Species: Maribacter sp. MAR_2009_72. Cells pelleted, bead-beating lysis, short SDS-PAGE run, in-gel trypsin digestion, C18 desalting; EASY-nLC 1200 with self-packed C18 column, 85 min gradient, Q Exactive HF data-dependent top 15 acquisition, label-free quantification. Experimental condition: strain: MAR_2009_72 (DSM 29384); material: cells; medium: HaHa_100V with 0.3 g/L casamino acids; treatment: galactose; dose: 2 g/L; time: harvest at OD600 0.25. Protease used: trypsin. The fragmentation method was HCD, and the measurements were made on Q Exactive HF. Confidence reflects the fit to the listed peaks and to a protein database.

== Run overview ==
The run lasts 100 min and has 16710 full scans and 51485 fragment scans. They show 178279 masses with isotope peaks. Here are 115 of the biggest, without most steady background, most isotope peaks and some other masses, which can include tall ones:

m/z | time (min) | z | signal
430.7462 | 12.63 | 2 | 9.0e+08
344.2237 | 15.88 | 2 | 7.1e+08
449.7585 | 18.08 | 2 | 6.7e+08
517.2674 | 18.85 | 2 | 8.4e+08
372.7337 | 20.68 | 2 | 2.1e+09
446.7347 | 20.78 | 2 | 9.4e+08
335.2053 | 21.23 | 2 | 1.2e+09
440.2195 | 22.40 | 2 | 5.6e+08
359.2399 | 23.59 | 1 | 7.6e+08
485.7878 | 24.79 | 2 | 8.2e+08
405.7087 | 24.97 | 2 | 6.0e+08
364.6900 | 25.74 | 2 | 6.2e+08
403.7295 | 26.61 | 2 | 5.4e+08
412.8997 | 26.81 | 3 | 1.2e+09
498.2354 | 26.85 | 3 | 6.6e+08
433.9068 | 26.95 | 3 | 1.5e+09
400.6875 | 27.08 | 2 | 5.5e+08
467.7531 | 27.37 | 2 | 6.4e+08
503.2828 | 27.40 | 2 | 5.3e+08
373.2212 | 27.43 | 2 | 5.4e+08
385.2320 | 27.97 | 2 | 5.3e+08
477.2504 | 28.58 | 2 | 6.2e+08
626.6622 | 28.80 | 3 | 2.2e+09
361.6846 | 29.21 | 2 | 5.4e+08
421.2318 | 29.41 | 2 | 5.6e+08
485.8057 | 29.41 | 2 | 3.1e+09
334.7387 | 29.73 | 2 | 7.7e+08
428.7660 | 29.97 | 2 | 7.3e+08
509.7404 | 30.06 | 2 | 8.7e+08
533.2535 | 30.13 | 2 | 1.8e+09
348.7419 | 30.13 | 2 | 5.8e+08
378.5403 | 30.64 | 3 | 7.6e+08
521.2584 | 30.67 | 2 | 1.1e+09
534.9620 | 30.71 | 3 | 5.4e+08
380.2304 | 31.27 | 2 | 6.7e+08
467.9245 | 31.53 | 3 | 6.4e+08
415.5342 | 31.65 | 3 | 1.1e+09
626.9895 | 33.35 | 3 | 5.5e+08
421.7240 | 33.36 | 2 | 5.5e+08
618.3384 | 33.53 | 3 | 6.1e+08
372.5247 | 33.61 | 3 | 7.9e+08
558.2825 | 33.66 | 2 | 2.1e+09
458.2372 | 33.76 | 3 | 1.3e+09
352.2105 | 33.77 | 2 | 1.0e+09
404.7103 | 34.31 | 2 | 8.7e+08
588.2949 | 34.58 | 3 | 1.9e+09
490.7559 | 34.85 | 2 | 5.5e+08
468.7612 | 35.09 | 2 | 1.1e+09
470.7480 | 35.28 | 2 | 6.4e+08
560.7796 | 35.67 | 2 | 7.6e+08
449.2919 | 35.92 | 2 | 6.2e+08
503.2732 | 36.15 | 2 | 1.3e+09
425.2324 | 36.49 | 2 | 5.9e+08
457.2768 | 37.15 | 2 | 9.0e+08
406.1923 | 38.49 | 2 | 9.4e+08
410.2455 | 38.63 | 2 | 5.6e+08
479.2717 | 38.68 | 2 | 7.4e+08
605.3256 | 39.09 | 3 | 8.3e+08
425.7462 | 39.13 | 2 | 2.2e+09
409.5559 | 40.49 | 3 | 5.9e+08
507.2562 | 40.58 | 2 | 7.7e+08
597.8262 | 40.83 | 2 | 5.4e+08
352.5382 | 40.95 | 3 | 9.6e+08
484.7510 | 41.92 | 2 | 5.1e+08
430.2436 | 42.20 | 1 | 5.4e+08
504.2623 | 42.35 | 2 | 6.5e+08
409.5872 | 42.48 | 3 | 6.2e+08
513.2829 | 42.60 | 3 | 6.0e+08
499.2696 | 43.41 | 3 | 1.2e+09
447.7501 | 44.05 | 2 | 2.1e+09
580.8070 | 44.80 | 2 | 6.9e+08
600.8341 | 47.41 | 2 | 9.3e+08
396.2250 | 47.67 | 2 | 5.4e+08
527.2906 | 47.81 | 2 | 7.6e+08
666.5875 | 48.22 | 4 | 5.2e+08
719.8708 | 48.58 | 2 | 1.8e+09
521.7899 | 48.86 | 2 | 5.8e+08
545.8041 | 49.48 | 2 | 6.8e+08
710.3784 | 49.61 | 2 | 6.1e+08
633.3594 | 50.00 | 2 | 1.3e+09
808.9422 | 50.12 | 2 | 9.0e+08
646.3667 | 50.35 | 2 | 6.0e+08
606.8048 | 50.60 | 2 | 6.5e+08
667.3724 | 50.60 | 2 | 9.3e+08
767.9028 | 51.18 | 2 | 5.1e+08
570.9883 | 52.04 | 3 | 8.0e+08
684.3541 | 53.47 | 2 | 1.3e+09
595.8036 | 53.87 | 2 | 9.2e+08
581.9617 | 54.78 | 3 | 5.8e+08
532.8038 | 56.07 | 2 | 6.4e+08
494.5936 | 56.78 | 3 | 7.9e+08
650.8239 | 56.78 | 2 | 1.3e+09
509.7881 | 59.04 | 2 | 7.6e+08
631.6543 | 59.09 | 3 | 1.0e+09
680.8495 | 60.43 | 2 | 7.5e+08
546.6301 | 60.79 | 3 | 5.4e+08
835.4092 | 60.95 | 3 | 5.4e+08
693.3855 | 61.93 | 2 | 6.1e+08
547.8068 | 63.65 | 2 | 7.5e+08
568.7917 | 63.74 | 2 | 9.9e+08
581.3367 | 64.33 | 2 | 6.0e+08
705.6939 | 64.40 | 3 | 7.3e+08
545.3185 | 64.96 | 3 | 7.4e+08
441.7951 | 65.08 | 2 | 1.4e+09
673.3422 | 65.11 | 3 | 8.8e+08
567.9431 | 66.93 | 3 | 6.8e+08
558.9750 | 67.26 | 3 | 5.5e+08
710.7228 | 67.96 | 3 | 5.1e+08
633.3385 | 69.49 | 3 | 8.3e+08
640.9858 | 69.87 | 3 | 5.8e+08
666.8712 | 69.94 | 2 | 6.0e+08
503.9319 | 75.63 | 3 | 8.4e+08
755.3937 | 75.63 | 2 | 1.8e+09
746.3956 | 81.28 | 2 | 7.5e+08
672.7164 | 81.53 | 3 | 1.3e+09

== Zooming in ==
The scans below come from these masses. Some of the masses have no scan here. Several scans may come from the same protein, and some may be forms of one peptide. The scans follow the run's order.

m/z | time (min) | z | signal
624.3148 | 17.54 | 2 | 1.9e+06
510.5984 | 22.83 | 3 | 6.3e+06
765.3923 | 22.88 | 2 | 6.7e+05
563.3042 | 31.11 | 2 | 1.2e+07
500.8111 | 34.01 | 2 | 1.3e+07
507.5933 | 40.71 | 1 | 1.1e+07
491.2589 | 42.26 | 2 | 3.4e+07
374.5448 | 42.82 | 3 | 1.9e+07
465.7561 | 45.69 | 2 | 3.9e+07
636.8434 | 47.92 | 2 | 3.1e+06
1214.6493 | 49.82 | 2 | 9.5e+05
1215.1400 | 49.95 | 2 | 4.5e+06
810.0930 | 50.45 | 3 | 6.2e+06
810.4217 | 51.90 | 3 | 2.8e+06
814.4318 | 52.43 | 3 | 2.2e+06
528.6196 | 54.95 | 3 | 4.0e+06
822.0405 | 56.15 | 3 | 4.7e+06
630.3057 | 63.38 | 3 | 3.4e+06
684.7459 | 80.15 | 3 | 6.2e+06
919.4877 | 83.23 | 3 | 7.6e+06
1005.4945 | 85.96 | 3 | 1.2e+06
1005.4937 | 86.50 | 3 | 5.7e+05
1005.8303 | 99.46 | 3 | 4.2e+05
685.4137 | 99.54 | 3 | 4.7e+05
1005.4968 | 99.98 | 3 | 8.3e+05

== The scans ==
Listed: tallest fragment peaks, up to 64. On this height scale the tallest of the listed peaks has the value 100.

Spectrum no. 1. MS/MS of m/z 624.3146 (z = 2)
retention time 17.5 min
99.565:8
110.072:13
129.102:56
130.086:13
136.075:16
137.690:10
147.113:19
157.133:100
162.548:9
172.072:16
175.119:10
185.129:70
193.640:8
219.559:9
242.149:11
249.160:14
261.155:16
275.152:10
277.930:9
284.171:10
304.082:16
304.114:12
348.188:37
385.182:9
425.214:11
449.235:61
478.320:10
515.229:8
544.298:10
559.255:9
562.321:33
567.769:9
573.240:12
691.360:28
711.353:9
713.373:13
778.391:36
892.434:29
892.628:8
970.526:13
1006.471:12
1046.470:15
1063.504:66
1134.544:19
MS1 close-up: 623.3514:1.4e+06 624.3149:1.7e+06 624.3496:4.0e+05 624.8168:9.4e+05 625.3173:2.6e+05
Best match: LAGNNSEITSNK, 99%
Peak identities: 147.11 [y1]; 261.16 [y2]; 348.19 [y3]; 449.24 [y4]; 562.32 [y5]; 691.36 [y6]; 778.39 [y7]; 892.43 [y8]; 1006.47 [y9]; 1063.50 [y10]; 1134.54 [y11]; 567.77 [y11²⁺]; 185.13 [b2]; 242.15 [b3]; 129.10 [y1-H2O]; 130.09 [y1-NH3]; 544.30 [y5-H2O]; 1046.47 [y10-NH3]; 559.26 [y11-NH3²⁺]; 157.13 [a2]; 172.07 [int(GN)]

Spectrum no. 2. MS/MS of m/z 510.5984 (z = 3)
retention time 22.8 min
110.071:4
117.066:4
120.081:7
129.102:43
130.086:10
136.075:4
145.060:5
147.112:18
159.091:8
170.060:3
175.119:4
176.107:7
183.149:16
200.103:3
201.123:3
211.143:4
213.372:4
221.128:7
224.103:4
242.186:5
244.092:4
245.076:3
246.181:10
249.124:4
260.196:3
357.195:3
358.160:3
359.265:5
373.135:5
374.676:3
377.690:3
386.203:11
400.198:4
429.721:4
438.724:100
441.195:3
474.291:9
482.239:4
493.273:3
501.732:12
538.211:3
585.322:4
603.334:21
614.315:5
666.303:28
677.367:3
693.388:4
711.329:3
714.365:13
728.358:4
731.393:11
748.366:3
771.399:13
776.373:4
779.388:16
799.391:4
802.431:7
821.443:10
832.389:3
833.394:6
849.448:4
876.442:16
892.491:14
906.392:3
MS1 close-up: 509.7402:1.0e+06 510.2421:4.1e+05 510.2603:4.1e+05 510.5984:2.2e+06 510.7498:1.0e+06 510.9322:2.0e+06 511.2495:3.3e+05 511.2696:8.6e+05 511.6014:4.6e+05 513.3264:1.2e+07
Best match: LKNEENAQEDIVK, 99%
Peak identities: 147.11 [y1]; 246.18 [y2]; 359.27 [y3]; 474.29 [y4]; 603.33 [y5]; 731.39 [y6]; 802.43 [y7]; 242.19 [b2]; 614.32 [b5]; 728.36 [b6]; 799.39 [b7]; 400.20 [b7²⁺]; 129.10 [y1-H2O]; 130.09 [y1-NH3]; 585.32 [y5-H2O]; 714.37 [y6-NH3]; 357.20 [y6-H2O²⁺]; 711.33 [b6-NH3]; 771.40 [a7]; 358.16 [int(EDI)]; 373.14 [int(NEE)]

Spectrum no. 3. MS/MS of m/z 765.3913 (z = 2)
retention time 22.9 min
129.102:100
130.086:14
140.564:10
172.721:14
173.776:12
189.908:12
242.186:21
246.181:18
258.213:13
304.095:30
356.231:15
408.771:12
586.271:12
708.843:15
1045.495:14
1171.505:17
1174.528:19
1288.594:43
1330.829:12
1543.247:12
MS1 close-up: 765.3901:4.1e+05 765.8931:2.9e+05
Best match: LKNEENAQEDIVK, 99%
Peak identities: 246.18 [y2]; 1045.50 [y9]; 1288.59 [y11]; 708.84 [y12²⁺]; 242.19 [b2]; 356.23 [b3]; 1171.51 [b10]; 586.27 [b10²⁺]; 129.10 [y1-H2O]; 130.09 [y1-NH3]

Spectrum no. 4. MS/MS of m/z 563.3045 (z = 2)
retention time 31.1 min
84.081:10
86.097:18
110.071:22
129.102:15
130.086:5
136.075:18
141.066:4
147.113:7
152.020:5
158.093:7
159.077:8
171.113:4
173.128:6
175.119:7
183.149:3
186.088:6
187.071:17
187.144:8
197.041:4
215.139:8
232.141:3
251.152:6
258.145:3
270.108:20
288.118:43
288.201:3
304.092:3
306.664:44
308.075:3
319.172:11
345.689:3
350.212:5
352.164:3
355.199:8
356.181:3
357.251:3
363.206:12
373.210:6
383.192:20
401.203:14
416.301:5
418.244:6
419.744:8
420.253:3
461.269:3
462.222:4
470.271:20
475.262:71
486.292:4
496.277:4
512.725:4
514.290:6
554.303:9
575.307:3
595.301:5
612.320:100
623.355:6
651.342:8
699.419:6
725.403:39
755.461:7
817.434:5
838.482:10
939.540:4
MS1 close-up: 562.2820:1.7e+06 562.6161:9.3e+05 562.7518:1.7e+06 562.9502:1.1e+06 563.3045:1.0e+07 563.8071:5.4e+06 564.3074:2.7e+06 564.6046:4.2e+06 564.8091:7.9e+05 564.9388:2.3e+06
Best match: GETLLHGVSGR, 99%
Peak identities: 175.12 [y1]; 232.14 [y2]; 319.17 [y3]; 418.24 [y4]; 475.26 [y5]; 612.32 [y6]; 306.66 [y6²⁺]; 725.40 [y7]; 363.21 [y7²⁺]; 838.48 [y8]; 419.74 [y8²⁺]; 939.54 [y9]; 470.27 [y9²⁺]; 187.07 [b2]; 288.12 [b3]; 401.20 [b4]; 514.29 [b5]; 651.34 [b6]; 158.09 [y1-NH3]; 595.30 [y6-NH3]; 461.27 [y9-H2O²⁺]; 270.11 [b3-H2O]; 383.19 [b4-H2O]; 496.28 [b5-H2O]; 159.08 [a2]; 373.21 [a4]; 486.29 [a5]; 554.30 [parent-H2O²⁺]; 187.14 [int(TL-CO)]; 215.14 [int(TL)]; 251.15 [int(LH)]; 86.10 [immonium L/I]; 110.07 [immonium H]

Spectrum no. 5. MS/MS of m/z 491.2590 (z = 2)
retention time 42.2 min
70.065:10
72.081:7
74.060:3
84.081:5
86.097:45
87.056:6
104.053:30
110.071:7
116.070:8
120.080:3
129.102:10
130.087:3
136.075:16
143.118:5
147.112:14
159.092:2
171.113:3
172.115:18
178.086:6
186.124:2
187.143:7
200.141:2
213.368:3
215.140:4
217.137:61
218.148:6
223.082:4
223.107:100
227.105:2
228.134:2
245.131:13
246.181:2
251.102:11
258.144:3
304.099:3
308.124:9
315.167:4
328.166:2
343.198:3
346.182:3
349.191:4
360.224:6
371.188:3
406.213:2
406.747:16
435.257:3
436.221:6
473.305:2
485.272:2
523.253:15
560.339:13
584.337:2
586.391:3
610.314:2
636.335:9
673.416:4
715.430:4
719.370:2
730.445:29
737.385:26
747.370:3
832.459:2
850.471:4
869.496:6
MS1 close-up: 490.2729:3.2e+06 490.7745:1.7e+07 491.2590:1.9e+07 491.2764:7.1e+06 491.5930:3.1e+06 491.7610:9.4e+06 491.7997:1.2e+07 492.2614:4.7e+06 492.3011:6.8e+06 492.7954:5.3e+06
Best match: MLTLSSMAK, 99%
Peak identities: 147.11 [y1]; 218.15 [y2]; 349.19 [y3]; 436.22 [y4]; 523.25 [y5]; 636.34 [y6]; 737.39 [y7]; 850.47 [y8]; 245.13 [b2]; 346.18 [b3]; 129.10 [y1-H2O]; 130.09 [y1-NH3]; 200.14 [y2-H2O]; 719.37 [y7-H2O]; 832.46 [y8-H2O]; 328.17 [b3-H2O]; 217.14 [a2]; 74.06 [immonium T]; 84.08 [immonium K-NH3]; 86.10 [immonium L/I]; 104.05 [immonium M]
Probably co-isolated: SYGLSLNVK (2+), giving 246.18 [y2]; 251.10 [b2]; 308.12 [b3]; 360.22 [y3]; 473.31 [y4]; 560.34 [y5]; 730.45 [y7]

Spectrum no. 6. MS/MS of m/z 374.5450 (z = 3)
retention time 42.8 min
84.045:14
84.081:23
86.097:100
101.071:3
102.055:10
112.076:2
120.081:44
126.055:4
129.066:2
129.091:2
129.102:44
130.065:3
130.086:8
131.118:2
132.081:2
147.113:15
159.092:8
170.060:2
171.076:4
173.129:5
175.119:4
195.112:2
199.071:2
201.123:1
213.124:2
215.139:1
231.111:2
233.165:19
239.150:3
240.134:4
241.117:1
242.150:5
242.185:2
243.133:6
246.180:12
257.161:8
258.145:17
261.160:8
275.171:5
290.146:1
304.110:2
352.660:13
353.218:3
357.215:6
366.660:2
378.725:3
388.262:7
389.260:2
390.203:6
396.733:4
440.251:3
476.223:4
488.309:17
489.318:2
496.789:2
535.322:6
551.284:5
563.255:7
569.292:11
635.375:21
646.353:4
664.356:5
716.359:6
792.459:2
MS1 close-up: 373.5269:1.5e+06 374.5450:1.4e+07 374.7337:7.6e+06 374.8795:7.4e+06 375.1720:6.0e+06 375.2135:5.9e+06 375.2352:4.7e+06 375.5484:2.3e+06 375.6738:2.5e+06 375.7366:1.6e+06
Best match: ESLKEFLQK, 99%
Peak identities: 147.11 [y1]; 275.17 [y2]; 535.32 [y4]; 664.36 [y5]; 792.46 [y6]; 396.73 [y6²⁺]; 496.79 [y8²⁺]; 129.10 [y1-H2O]; 130.09 [y1-NH3]; 257.16 [y2-H2O]; 258.15 [y2-NH3]; 646.35 [y5-H2O]; 199.07 [b2-H2O]; 440.25 [b4-H2O]; 569.29 [b5-H2O]; 716.36 [b6-H2O]; 102.06 [a1]; 173.13 [int(SL-CO)]; 201.12 [int(SL)]; 233.17 [int(FL-CO)]; 242.15 [int(LQ)]; 242.19 [int(LK)]; 261.16 [int(FL)]; 390.20 [int(EFL)]; 84.05 [immonium E-H2O]; 84.08 [immonium K-NH3]; 86.10 [immonium L/I]; 101.07 [immonium Q]; 120.08 [immonium F]

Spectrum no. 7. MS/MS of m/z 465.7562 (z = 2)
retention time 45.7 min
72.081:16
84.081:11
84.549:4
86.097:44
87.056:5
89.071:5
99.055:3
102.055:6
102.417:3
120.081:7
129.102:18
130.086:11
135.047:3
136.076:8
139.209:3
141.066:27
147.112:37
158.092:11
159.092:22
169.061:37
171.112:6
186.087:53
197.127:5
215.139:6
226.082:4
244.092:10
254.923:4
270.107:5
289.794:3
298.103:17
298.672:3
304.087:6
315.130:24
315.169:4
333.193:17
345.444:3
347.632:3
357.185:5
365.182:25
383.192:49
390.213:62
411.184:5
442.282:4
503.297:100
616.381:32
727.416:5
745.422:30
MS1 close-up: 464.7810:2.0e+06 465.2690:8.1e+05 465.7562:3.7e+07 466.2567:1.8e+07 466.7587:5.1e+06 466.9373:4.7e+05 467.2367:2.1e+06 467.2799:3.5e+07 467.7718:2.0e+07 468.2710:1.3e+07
Best match: ANEILGWK, 99%
Peak identities: 147.11 [y1]; 333.19 [y2]; 390.21 [y3]; 503.30 [y4]; 616.38 [y5]; 745.42 [y6]; 186.09 [b2]; 315.13 [b3]; 129.10 [y1-H2O]; 130.09 [y1-NH3]; 727.42 [y6-H2O]; 169.06 [b2-NH3]; 298.10 [b3-NH3]; 411.18 [b4-NH3]; 158.09 [a2]; 171.11 [int(LG)]; 226.08 [int(NE-H2O)]; 244.09 [int(NE)]; 84.08 [immonium K-NH3]; 86.10 [immonium L/I]; 87.06 [immonium N]; 102.06 [immonium E]; 159.09 [immonium W]

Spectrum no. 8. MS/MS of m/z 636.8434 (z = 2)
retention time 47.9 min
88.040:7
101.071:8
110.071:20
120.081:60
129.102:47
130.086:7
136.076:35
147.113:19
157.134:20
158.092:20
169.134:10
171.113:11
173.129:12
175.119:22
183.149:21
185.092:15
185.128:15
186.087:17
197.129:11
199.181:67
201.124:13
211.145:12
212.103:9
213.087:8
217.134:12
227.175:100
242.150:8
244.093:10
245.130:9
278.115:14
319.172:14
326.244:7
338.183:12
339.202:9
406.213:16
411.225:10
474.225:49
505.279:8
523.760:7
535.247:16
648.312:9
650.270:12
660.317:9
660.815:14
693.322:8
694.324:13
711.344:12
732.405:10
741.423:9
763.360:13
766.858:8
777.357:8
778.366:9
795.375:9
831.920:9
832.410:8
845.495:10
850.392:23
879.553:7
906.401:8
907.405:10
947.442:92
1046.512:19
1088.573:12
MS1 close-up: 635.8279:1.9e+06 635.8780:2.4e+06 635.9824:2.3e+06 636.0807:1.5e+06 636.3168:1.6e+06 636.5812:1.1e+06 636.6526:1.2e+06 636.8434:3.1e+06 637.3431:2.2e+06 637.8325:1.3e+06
Best match: IIVPSIDTDSGR, 99%
Peak identities: 175.12 [y1]; 319.17 [y3]; 535.25 [y5]; 650.27 [y6]; 763.36 [y7]; 850.39 [y8]; 947.44 [y9]; 474.23 [y9²⁺]; 1046.51 [y10]; 523.76 [y10²⁺]; 227.18 [b2]; 326.24 [b3]; 158.09 [y1-NH3]; 199.18 [a2]; 169.13 [int(VP-CO)]; 173.13 [int(SI-CO)]; 185.09 [int(PS)]; 197.13 [int(VP)]; 201.12 [int(SI)]; 88.04 [immonium D]
Probably co-isolated: NADQLNLVGMAK (2+), giving 147.11 [y1]; 186.09 [b2]; 406.21 [y4]; 505.28 [y5]; 732.41 [y7]; 845.50 [y8]; 1088.57 [y10]

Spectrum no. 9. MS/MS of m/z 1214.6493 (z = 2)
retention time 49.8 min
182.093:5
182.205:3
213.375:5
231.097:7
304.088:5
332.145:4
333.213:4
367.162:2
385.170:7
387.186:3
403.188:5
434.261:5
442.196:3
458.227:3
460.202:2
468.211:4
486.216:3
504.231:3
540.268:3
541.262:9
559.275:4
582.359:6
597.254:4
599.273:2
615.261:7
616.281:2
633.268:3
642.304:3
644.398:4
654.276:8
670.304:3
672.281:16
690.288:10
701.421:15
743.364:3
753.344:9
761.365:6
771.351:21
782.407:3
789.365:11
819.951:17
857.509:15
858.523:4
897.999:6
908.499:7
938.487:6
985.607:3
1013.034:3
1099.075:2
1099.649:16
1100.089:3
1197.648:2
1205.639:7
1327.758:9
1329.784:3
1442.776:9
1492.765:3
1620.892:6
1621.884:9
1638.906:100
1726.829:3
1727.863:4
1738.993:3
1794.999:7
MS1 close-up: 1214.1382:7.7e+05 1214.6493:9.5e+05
Best match: TETATEGVPVDLDNKGVGPITSVK via the M+1 peak, 90%
Peak identities: 333.21 [y3]; 434.26 [y4]; 644.40 [y6]; 701.42 [y7]; 857.51 [y9]; 985.61 [y10]; 1099.65 [y11]; 1327.76 [y13]; 1442.78 [y14]; 1638.91 [y16]; 819.95 [y16²⁺]; 1795.00 [y18]; 898.00 [y18²⁺]; 1013.03 [y20²⁺]; 1099.08 [y22²⁺]; 231.10 [b2]; 332.15 [b3]; 403.19 [b4]; 504.23 [b5]; 633.27 [b6]; 690.29 [b7]; 789.37 [b8]; 1726.83 [b17]; 1197.65 [y12-NH3]; 1620.89 [y16-H2O]; 1621.88 [y16-NH3]; 385.17 [b4-H2O]; 486.22 [b5-H2O]; 615.26 [b6-H2O]; 672.28 [b7-H2O]; 771.35 [b8-H2O]; 761.37 [a8]; 1205.64 [parent-NH3²⁺]; 387.19 [int(TEGV)]; 540.27 [int(PVDLD)]

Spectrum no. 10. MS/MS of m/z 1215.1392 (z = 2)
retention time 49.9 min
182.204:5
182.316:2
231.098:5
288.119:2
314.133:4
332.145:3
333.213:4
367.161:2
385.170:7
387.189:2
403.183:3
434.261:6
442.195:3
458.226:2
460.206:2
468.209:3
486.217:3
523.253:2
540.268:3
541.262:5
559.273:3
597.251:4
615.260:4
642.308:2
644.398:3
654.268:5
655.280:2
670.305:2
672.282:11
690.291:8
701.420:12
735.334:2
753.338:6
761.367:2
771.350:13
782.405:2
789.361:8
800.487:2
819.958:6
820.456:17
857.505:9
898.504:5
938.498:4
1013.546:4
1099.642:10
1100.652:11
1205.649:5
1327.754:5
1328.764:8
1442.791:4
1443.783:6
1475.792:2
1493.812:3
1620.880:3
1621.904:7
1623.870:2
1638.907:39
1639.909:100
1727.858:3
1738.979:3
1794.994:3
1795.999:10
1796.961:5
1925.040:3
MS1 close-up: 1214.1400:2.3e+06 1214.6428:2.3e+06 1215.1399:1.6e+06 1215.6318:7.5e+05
Best match: TETATEGVPVDLDNKGVGPITSVK via the M+2 peak, 99%
Peak identities: 333.21 [y3]; 434.26 [y4]; 644.40 [y6]; 701.42 [y7]; 800.49 [y8]; 857.51 [y9]; 1099.64 [y11]; 1327.75 [y13]; 1442.79 [y14]; 1638.91 [y16]; 819.96 [y16²⁺]; 1794.99 [y18]; 231.10 [b2]; 332.15 [b3]; 403.18 [b4]; 690.29 [b7]; 789.36 [b8]; 1620.88 [y16-H2O]; 314.13 [b3-H2O]; 385.17 [b4-H2O]; 486.22 [b5-H2O]; 615.26 [b6-H2O]; 672.28 [b7-H2O]; 771.35 [b8-H2O]; 761.37 [a8]; 288.12 [int(TEG)]; 387.19 [int(TEGV)]; 540.27 [int(PVDLD)]; 820.46 [y16²⁺ isotope]; 1100.65 [y11 isotope]; 1328.76 [y13 isotope]; 1443.78 [y14 isotope]; 1639.91 [y16 isotope]; 1796.00 [y18 isotope]

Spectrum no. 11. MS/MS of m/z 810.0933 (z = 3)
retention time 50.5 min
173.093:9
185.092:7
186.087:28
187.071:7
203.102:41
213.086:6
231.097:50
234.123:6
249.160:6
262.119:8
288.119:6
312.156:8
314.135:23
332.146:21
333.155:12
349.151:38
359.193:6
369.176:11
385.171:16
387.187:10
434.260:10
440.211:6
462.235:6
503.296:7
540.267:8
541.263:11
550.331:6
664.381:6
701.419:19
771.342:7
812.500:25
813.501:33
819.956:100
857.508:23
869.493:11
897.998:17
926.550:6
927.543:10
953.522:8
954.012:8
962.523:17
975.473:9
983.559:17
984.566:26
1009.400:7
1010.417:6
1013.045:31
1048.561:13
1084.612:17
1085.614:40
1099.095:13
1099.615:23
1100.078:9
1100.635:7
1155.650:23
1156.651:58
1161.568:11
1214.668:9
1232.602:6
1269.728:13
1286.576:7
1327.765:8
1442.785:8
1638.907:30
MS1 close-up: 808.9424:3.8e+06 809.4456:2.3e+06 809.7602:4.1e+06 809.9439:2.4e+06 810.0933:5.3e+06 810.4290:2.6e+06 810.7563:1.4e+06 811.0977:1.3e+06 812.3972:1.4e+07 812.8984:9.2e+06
Best match: TETATEGVPVDLDNKGVGPITSVK via the M+1 peak, 99%
Peak identities: 434.26 [y4]; 701.42 [y7]; 857.51 [y9]; 550.33 [y11²⁺]; 1214.67 [y12]; 1327.77 [y13]; 664.38 [y13²⁺]; 1442.79 [y14]; 1638.91 [y16]; 819.96 [y16²⁺]; 869.49 [y17²⁺]; 898.00 [y18²⁺]; 962.52 [y19²⁺]; 1013.05 [y20²⁺]; 1048.56 [y21²⁺]; 1099.10 [y22²⁺]; 231.10 [b2]; 332.15 [b3]; 953.52 [y19-H2O²⁺]; 954.01 [y19-NH3²⁺]; 213.09 [b2-H2O]; 314.14 [b3-H2O]; 385.17 [b4-H2O]; 771.34 [b8-H2O]; 203.10 [a2]; 173.09 [int(TA)]; 187.07 [int(EG)]; 288.12 [int(TEG)]; 312.16 [int(PVD)]; 387.19 [int(TEGV)]; 540.27 [int(PVDLD)]

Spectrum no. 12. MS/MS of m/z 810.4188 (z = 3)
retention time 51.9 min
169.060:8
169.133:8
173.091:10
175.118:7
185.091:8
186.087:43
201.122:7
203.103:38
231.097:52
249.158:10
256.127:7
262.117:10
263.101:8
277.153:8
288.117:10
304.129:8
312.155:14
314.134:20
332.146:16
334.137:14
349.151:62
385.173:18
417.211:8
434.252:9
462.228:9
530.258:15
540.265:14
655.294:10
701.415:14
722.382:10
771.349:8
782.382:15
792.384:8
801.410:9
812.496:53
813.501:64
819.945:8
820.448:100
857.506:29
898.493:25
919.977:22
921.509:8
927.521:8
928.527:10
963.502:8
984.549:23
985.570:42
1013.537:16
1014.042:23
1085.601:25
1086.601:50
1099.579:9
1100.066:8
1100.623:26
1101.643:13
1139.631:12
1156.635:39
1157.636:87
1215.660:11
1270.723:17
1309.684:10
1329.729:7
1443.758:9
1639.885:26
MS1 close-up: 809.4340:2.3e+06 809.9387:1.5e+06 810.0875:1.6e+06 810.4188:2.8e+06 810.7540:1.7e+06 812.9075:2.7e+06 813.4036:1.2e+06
Best match: TETATEGVPVDLDN[Deamidated]KGVGPITSVK via the M+1 peak, 90%
Peak identities: 701.42 [y7]; 857.51 [y9]; 1100.62 [y11]; 1215.66 [y12]; 1443.76 [y14]; 722.38 [y14²⁺]; 1639.89 [y16]; 820.45 [y16²⁺]; 898.49 [y18²⁺]; 1013.54 [y20²⁺]; 1099.58 [y22²⁺]; 231.10 [b2]; 332.15 [b3]; 314.13 [b3-H2O]; 385.17 [b4-H2O]; 771.35 [b8-H2O]; 203.10 [a2]; 288.12 [int(TEG)]; 312.16 [int(PVD)]; 540.27 [int(PVDLD)]; 655.29 [int(PVDLDN[Deamidated])]; 1014.04 [y20²⁺ isotope]

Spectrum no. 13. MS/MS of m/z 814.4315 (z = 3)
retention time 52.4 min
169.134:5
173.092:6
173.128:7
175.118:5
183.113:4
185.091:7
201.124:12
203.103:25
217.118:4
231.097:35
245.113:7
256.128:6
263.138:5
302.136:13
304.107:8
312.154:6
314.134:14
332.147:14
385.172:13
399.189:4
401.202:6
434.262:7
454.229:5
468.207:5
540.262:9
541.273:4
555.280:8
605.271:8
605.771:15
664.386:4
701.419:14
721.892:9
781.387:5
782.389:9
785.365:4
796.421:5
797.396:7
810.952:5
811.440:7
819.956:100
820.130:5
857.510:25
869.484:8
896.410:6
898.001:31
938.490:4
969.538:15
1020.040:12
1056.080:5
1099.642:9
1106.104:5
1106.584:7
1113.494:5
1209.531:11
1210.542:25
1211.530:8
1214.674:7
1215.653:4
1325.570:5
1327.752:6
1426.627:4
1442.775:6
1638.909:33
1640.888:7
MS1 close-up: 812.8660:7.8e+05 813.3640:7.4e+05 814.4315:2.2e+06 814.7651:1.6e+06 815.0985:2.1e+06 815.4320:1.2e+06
Best match: TETATE[Methyl]GVPVDLDNKGVGPITSVK, 90%
Peak identities: 434.26 [y4]; 701.42 [y7]; 857.51 [y9]; 1099.64 [y11]; 1214.67 [y12]; 1327.75 [y13]; 664.39 [y13²⁺]; 1442.78 [y14]; 721.89 [y14²⁺]; 1638.91 [y16]; 819.96 [y16²⁺]; 869.48 [y17²⁺]; 898.00 [y18²⁺]; 969.54 [y19²⁺]; 1020.04 [y20²⁺]; 1106.10 [y22²⁺]; 231.10 [b2]; 332.15 [b3]; 810.95 [y16-H2O²⁺]; 811.44 [y16-NH3²⁺]; 314.13 [b3-H2O]; 385.17 [b4-H2O]; 785.37 [b8-H2O]; 203.10 [a2]; 173.09 [int(TA)]; 217.12 [int(TE[Methyl]-CO)]; 245.11 [int(TE[Methyl])]; 302.14 [int(ETA)]; 312.15 [int(PVD)]; 401.20 [int(TE[Methyl]GV)]

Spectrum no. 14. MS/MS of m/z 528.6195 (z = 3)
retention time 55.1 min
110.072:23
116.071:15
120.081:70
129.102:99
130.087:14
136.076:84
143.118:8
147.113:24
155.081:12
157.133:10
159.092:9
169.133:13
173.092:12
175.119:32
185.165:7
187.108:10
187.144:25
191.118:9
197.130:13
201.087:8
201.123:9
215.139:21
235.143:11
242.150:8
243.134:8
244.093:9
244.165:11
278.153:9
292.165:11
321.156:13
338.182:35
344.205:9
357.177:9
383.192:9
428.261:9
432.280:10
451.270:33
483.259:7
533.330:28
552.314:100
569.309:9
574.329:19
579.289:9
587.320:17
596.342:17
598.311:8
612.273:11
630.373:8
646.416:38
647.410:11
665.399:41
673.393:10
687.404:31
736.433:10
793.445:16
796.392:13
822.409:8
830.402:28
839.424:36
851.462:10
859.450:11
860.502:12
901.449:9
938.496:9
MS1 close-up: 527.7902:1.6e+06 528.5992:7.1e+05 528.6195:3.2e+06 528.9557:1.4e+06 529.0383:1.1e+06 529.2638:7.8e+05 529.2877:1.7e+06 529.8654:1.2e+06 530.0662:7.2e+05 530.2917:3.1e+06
Best match: EAYKLQDALTIYR, 99%
Peak identities: 175.12 [y1]; 338.18 [y2]; 451.27 [y3]; 552.31 [y4]; 665.40 [y5]; 736.43 [y6]; 851.46 [y7]; 201.09 [b2]; 321.16 [y2-NH3]; 587.32 [b5-H2O]; 830.40 [b7-H2O]; 901.45 [b8-H2O]; 173.09 [a2]; 357.18 [int(LQD)]; 136.08 [immonium Y]

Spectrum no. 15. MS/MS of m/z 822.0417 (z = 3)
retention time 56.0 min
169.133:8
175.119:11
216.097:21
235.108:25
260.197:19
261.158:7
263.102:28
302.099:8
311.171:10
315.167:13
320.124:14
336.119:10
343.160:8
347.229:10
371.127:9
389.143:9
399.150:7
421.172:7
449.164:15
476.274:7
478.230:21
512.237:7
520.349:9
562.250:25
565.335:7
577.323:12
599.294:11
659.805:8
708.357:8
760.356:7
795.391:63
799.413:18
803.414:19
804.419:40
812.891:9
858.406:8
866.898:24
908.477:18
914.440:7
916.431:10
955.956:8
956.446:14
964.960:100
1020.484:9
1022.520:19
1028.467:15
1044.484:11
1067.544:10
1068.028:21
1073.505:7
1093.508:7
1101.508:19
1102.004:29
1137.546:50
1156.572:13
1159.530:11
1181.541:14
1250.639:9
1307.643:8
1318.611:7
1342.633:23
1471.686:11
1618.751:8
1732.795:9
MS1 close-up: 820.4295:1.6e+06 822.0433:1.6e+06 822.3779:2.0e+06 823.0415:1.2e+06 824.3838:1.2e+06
Best match: FDGSEPVNFEGEKNDTVNYFR, 99%
Peak identities: 175.12 [y1]; 599.29 [y4]; 799.41 [y6]; 914.44 [y7]; 1028.47 [y8]; 1156.57 [y9]; 1342.63 [y11]; 1471.69 [y12]; 1618.75 [y13]; 1732.80 [y14]; 866.90 [y14²⁺]; 916.43 [y15²⁺]; 964.96 [y16²⁺]; 1101.51 [y19²⁺]; 263.10 [b2]; 320.12 [b3]; 955.96 [y16-H2O²⁺]; 956.45 [y16-NH3²⁺]; 1020.48 [y17-H2O²⁺]; 389.14 [b4-H2O]; 235.11 [a2]; 311.17 [int(PVN)]; 315.17 [int(GEK)]; 478.23 [int(TVNY)]; 1102.00 [y19²⁺ isotope]

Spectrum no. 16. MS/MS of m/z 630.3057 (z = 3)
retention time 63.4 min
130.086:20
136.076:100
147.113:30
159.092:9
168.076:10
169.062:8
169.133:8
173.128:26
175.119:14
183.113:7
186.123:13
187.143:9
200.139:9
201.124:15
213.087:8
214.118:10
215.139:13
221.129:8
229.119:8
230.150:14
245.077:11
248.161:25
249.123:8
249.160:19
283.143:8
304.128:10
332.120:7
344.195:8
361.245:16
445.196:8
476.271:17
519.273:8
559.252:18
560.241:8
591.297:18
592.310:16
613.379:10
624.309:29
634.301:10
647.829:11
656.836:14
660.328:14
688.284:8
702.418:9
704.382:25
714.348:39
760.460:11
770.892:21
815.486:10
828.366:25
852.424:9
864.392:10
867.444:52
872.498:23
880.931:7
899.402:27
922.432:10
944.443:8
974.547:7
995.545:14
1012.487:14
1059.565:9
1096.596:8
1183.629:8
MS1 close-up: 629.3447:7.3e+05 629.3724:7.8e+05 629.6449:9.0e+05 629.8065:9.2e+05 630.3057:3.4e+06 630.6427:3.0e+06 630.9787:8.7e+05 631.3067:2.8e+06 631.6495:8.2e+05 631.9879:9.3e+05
Best match: QGYLDESTKYLDDLTK, 90%
Peak identities: 147.11 [y1]; 248.16 [y2]; 361.25 [y3]; 476.27 [y4]; 591.30 [y5]; 704.38 [y6]; 867.44 [y7]; 995.55 [y8]; 1096.60 [y9]; 1183.63 [y10]; 592.31 [y10²⁺]; 656.84 [y11²⁺]; 714.35 [y12²⁺]; 770.89 [y13²⁺]; 852.42 [y14²⁺]; 880.93 [y15²⁺]; 130.09 [y1-NH3]; 230.15 [y2-H2O]; 647.83 [y11-H2O²⁺]; 168.08 [b2-H2O]; 169.06 [b2-NH3]; 332.12 [b3-NH3]; 559.25 [b5-H2O]; 560.24 [b5-NH3]; 624.31 [parent-H2O³⁺]; 187.14 [int(LT-CO)]; 201.12 [int(LD-CO)]; 215.14 [int(LT)]; 229.12 [int(LD)]; 245.08 [int(DE)]; 445.20 [int(LDES)]; 136.08 [immonium Y]

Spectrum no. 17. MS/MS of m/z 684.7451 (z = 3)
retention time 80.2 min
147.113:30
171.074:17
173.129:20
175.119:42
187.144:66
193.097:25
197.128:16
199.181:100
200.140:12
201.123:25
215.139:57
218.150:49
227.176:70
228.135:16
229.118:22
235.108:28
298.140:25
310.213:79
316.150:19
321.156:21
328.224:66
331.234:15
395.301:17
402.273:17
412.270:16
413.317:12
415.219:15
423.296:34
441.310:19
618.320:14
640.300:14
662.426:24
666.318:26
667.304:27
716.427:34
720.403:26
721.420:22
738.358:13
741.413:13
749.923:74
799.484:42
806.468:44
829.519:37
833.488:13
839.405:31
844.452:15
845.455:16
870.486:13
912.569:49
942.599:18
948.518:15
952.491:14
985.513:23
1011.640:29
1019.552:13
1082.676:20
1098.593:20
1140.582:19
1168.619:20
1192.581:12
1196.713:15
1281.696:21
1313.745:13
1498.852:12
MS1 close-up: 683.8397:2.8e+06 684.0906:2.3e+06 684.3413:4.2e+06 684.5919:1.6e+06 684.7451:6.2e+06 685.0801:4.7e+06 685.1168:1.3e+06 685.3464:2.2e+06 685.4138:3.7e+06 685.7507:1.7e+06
Best match: LLTLLGGSTNAVLHFLAIAK, 99%
Peak identities: 147.11 [y1]; 218.15 [y2]; 331.23 [y3]; 402.27 [y4]; 662.43 [y6]; 799.48 [y7]; 912.57 [y8]; 1011.64 [y9]; 1082.68 [y10]; 1196.71 [y11]; 721.42 [y14²⁺]; 1498.85 [y15]; 749.92 [y15²⁺]; 806.47 [y16²⁺]; 227.18 [b2]; 328.22 [b3]; 441.31 [b4]; 200.14 [y2-H2O]; 201.12 [y2-NH3]; 741.41 [y15-NH3²⁺]; 310.21 [b3-H2O]; 423.30 [b4-H2O]; 199.18 [a2]; 187.14 [int(LT-CO)]; 197.13 [int(LT-H2O)]; 215.14 [int(LT)]; 228.14 [int(LGG)]

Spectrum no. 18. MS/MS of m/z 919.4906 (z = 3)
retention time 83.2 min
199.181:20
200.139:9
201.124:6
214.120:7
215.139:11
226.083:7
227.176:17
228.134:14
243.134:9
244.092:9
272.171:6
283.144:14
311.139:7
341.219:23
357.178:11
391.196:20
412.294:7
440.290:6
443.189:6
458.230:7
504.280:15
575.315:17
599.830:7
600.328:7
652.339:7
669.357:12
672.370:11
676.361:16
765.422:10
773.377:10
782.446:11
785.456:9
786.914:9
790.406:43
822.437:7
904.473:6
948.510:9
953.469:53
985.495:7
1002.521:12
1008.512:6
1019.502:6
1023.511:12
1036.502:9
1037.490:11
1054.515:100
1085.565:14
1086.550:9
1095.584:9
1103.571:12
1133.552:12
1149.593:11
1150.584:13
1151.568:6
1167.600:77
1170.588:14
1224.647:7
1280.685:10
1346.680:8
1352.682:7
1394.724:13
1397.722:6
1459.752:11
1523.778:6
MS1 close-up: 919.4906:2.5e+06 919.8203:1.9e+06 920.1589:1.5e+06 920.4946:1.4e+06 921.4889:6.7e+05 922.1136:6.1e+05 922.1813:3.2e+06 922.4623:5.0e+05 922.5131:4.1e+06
Best match: VKSEFNELETLLEGAFYIGEITPR via the M+1 peak, 65% / none of these, 35%
Peak identities: 272.17 [y2]; 672.37 [y6]; 785.46 [y7]; 948.51 [y8]; 1095.58 [y9]; 1352.68 [y12]; 904.47 [b16²⁺]; 1149.59 [y10-NH3]

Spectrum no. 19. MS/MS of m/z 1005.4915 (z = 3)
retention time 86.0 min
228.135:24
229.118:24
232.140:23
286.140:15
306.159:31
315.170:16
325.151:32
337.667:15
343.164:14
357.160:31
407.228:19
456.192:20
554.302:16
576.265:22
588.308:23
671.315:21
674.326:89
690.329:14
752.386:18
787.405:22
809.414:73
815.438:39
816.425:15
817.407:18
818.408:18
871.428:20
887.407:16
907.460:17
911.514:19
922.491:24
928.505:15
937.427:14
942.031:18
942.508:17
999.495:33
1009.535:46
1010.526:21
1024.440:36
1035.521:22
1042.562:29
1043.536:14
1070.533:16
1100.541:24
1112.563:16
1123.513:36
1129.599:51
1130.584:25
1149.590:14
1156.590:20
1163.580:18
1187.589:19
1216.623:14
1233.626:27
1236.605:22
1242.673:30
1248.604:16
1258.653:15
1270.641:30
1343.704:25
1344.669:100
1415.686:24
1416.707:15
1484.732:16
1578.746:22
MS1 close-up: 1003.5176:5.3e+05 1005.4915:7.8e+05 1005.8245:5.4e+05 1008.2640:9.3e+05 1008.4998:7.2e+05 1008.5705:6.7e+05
Best match: GVEVDLNFNVVNTEDVNFSIGGNFSTVK, 90%
Peak identities: 752.39 [y7]; 809.41 [y8]; 922.49 [y9]; 1009.54 [y10]; 1156.59 [y11]; 1270.64 [y12]; 1484.73 [y14]; 286.14 [b3]; 1070.53 [b10-NH3]; 999.50 [parent-H2O³⁺]

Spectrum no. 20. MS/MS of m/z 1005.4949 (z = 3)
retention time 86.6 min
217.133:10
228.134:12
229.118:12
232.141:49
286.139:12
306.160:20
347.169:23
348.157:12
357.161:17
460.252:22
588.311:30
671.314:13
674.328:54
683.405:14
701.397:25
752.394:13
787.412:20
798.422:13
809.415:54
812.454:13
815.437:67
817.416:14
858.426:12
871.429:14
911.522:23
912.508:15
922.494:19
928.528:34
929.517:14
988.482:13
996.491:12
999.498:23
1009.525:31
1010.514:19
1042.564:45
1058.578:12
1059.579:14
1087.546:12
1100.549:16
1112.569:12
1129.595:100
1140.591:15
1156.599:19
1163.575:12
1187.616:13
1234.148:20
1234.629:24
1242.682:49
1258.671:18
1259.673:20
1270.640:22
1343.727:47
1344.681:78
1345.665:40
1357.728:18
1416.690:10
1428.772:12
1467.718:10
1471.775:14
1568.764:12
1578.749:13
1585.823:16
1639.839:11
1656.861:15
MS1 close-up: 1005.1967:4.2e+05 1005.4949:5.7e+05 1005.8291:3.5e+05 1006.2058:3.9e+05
Same precursor as scan 19. The peaks in common include that scan's b3, y7, y8, y9, y10, y11 and y12.
Best match: GVEVDLNFNVVNTEDVNFSIGGNFSTVK, 90%
Peak identities: 752.39 [y7]; 809.42 [y8]; 922.49 [y9]; 1009.53 [y10]; 1156.60 [y11]; 1270.64 [y12]; 286.14 [b3]; 988.48 [b9]; 1087.55 [b10]; 1467.72 [y14-NH3]; 999.50 [parent-H2O³⁺]

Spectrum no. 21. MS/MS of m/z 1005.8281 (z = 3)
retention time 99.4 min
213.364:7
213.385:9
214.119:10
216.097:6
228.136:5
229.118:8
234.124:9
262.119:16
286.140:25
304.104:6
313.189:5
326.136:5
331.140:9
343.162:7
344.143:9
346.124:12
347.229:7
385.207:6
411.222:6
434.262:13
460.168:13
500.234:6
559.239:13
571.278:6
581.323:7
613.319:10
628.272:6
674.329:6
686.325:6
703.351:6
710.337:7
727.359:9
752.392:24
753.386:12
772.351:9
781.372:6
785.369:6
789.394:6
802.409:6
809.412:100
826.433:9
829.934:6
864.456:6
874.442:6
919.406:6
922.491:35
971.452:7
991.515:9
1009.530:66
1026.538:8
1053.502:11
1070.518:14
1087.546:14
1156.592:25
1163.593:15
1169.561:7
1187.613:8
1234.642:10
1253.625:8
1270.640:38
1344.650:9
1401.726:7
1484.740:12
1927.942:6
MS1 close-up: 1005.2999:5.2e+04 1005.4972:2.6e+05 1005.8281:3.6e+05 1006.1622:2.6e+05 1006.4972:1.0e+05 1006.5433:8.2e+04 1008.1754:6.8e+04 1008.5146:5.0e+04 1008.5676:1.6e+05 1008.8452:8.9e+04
Best match: GVEVDLNFNVVNTEDVNFSIGGNFSTVK via the M+1 peak, 85% / GVEVDLNFNVVN[Deamidated]TEDVNFSIGGNFSTVK, 10%
Peak identities (first sequence): 347.23 [y3]; 434.26 [y4]; 581.32 [y5]; 752.39 [y7]; 809.41 [y8]; 922.49 [y9]; 1009.53 [y10]; 1156.59 [y11]; 1270.64 [y12]; 1484.74 [y14]; 1927.94 [y18]; 286.14 [b3]; 385.21 [b4]; 500.23 [b5]; 613.32 [b6]; 727.36 [b7]; 874.44 [b8]; 1087.55 [b10]; 991.52 [y10-H2O]; 1253.63 [y12-NH3]; 710.34 [b7-NH3]; 971.45 [b9-NH3]; 1070.52 [b10-NH3]; 214.12 [int(NV)]; 216.10 [int(NT)]; 228.14 [int(LN)]; 229.12 [int(VE)]; 234.12 [int(NF-CO)]; 262.12 [int(NF)]; 313.19 [int(NVV)]; 326.14 [int(EVD-H2O)]; 343.16 [int(DLN)]; 344.14 [int(EVD)]; 346.12 [int(TED)]; 460.17 [int(NTED)]

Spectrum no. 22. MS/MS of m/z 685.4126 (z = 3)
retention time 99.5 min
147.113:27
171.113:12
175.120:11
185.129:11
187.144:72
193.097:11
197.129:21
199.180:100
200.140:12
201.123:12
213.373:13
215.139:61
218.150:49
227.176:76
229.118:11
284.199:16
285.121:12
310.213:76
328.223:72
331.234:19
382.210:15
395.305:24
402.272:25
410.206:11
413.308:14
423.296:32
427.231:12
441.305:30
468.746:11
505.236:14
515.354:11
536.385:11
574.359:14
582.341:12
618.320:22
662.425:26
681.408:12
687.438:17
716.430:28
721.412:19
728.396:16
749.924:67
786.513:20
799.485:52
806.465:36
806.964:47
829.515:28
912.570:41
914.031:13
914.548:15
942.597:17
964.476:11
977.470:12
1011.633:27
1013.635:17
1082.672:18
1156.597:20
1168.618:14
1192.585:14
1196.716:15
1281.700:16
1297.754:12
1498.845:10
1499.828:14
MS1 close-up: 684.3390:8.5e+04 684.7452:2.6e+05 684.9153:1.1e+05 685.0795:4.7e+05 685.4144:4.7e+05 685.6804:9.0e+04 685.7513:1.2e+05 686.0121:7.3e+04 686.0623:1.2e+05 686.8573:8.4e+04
Best match: LLTLLGGSTNAVLHFLAIAK via the M+2 peak, 99%
Peak identities: 147.11 [y1]; 218.15 [y2]; 331.23 [y3]; 402.27 [y4]; 515.35 [y5]; 662.43 [y6]; 799.49 [y7]; 912.57 [y8]; 1011.63 [y9]; 1082.67 [y10]; 1196.72 [y11]; 1297.75 [y12]; 721.41 [y14²⁺]; 1498.85 [y15]; 749.92 [y15²⁺]; 806.47 [y16²⁺]; 227.18 [b2]; 328.22 [b3]; 441.31 [b4]; 200.14 [y2-H2O]; 201.12 [y2-NH3]; 310.21 [b3-H2O]; 423.30 [b4-H2O]; 536.39 [b5-H2O]; 199.18 [a2]; 171.11 [int(LG)]; 185.13 [int(LA)]; 187.14 [int(LT-CO)]; 197.13 [int(LT-H2O)]; 215.14 [int(LT)]; 284.20 [int(LLG)]; 806.96 [y16²⁺ isotope]

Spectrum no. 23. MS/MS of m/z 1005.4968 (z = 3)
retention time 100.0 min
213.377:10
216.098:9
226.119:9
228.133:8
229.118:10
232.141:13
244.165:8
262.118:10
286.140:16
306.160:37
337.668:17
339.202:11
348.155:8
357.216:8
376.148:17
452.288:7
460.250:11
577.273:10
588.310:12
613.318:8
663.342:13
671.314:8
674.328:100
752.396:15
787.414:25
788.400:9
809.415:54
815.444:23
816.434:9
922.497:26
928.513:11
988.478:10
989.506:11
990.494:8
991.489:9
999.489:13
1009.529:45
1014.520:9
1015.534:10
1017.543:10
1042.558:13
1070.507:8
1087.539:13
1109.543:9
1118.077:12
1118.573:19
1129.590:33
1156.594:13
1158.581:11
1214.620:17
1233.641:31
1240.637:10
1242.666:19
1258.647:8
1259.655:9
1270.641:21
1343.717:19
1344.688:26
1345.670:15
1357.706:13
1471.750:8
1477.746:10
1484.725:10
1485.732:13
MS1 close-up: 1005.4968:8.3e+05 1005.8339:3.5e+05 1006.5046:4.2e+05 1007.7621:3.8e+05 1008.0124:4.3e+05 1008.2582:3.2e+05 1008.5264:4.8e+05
The same precursor as scan 20, but 13 min later. Recurring here: that scan's b9, b10, y7, y8, y9, y10, y11 and y12.
Best match: GVEVDLNFNVVNTEDVNFSIGGNFSTVK, 90%
Peak identities: 752.40 [y7]; 809.42 [y8]; 922.50 [y9]; 1009.53 [y10]; 1156.59 [y11]; 1270.64 [y12]; 1484.73 [y14]; 286.14 [b3]; 613.32 [b6]; 988.48 [b9]; 1087.54 [b10]; 1070.51 [b10-NH3]; 999.49 [parent-H2O³⁺]; 228.13 [int(IGG)]; 1485.73 [y14 isotope]

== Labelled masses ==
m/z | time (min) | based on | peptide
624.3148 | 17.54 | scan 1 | LAGNNSEITSNK
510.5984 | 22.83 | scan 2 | LKNEENAQEDIVK
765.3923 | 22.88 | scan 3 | LKNEENAQEDIVK
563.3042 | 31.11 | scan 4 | GETLLHGVSGR
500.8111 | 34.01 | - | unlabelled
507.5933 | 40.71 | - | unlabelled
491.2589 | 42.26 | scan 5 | MLTLSSMAK
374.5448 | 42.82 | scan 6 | ESLKEFLQK
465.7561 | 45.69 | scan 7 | ANEILGWK
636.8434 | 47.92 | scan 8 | IIVPSIDTDSGR
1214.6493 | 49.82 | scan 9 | TETATEGVPVDLDNKGVGPITSVK via the M+1 peak
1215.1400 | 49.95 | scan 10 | TETATEGVPVDLDNKGVGPITSVK via the M+2 peak
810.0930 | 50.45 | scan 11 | TETATEGVPVDLDNKGVGPITSVK via the M+1 peak
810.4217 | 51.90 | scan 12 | TETATEGVPVDLDN[Deamidated]KGVGPITSVK via the M+1 peak
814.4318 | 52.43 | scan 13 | TETATE[Methyl]GVPVDLDNKGVGPITSVK
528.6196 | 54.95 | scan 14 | EAYKLQDALTIYR
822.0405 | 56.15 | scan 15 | FDGSEPVNFEGEKNDTVNYFR
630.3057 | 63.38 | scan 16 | QGYLDESTKYLDDLTK
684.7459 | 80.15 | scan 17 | LLTLLGGSTNAVLHFLAIAK
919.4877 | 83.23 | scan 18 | VKSEFNELETLLEGAFYIGEITPR via the M+1 peak (uncertain)
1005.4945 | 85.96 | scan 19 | GVEVDLNFNVVNTEDVNFSIGGNFSTVK
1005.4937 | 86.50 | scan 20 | GVEVDLNFNVVNTEDVNFSIGGNFSTVK
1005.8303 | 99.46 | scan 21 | GVEVDLNFNVVNTEDVNFSIGGNFSTVK via the M+1 peak
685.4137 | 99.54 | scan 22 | LLTLLGGSTNAVLHFLAIAK via the M+2 peak
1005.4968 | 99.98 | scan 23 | GVEVDLNFNVVNTEDVNFSIGGNFSTVK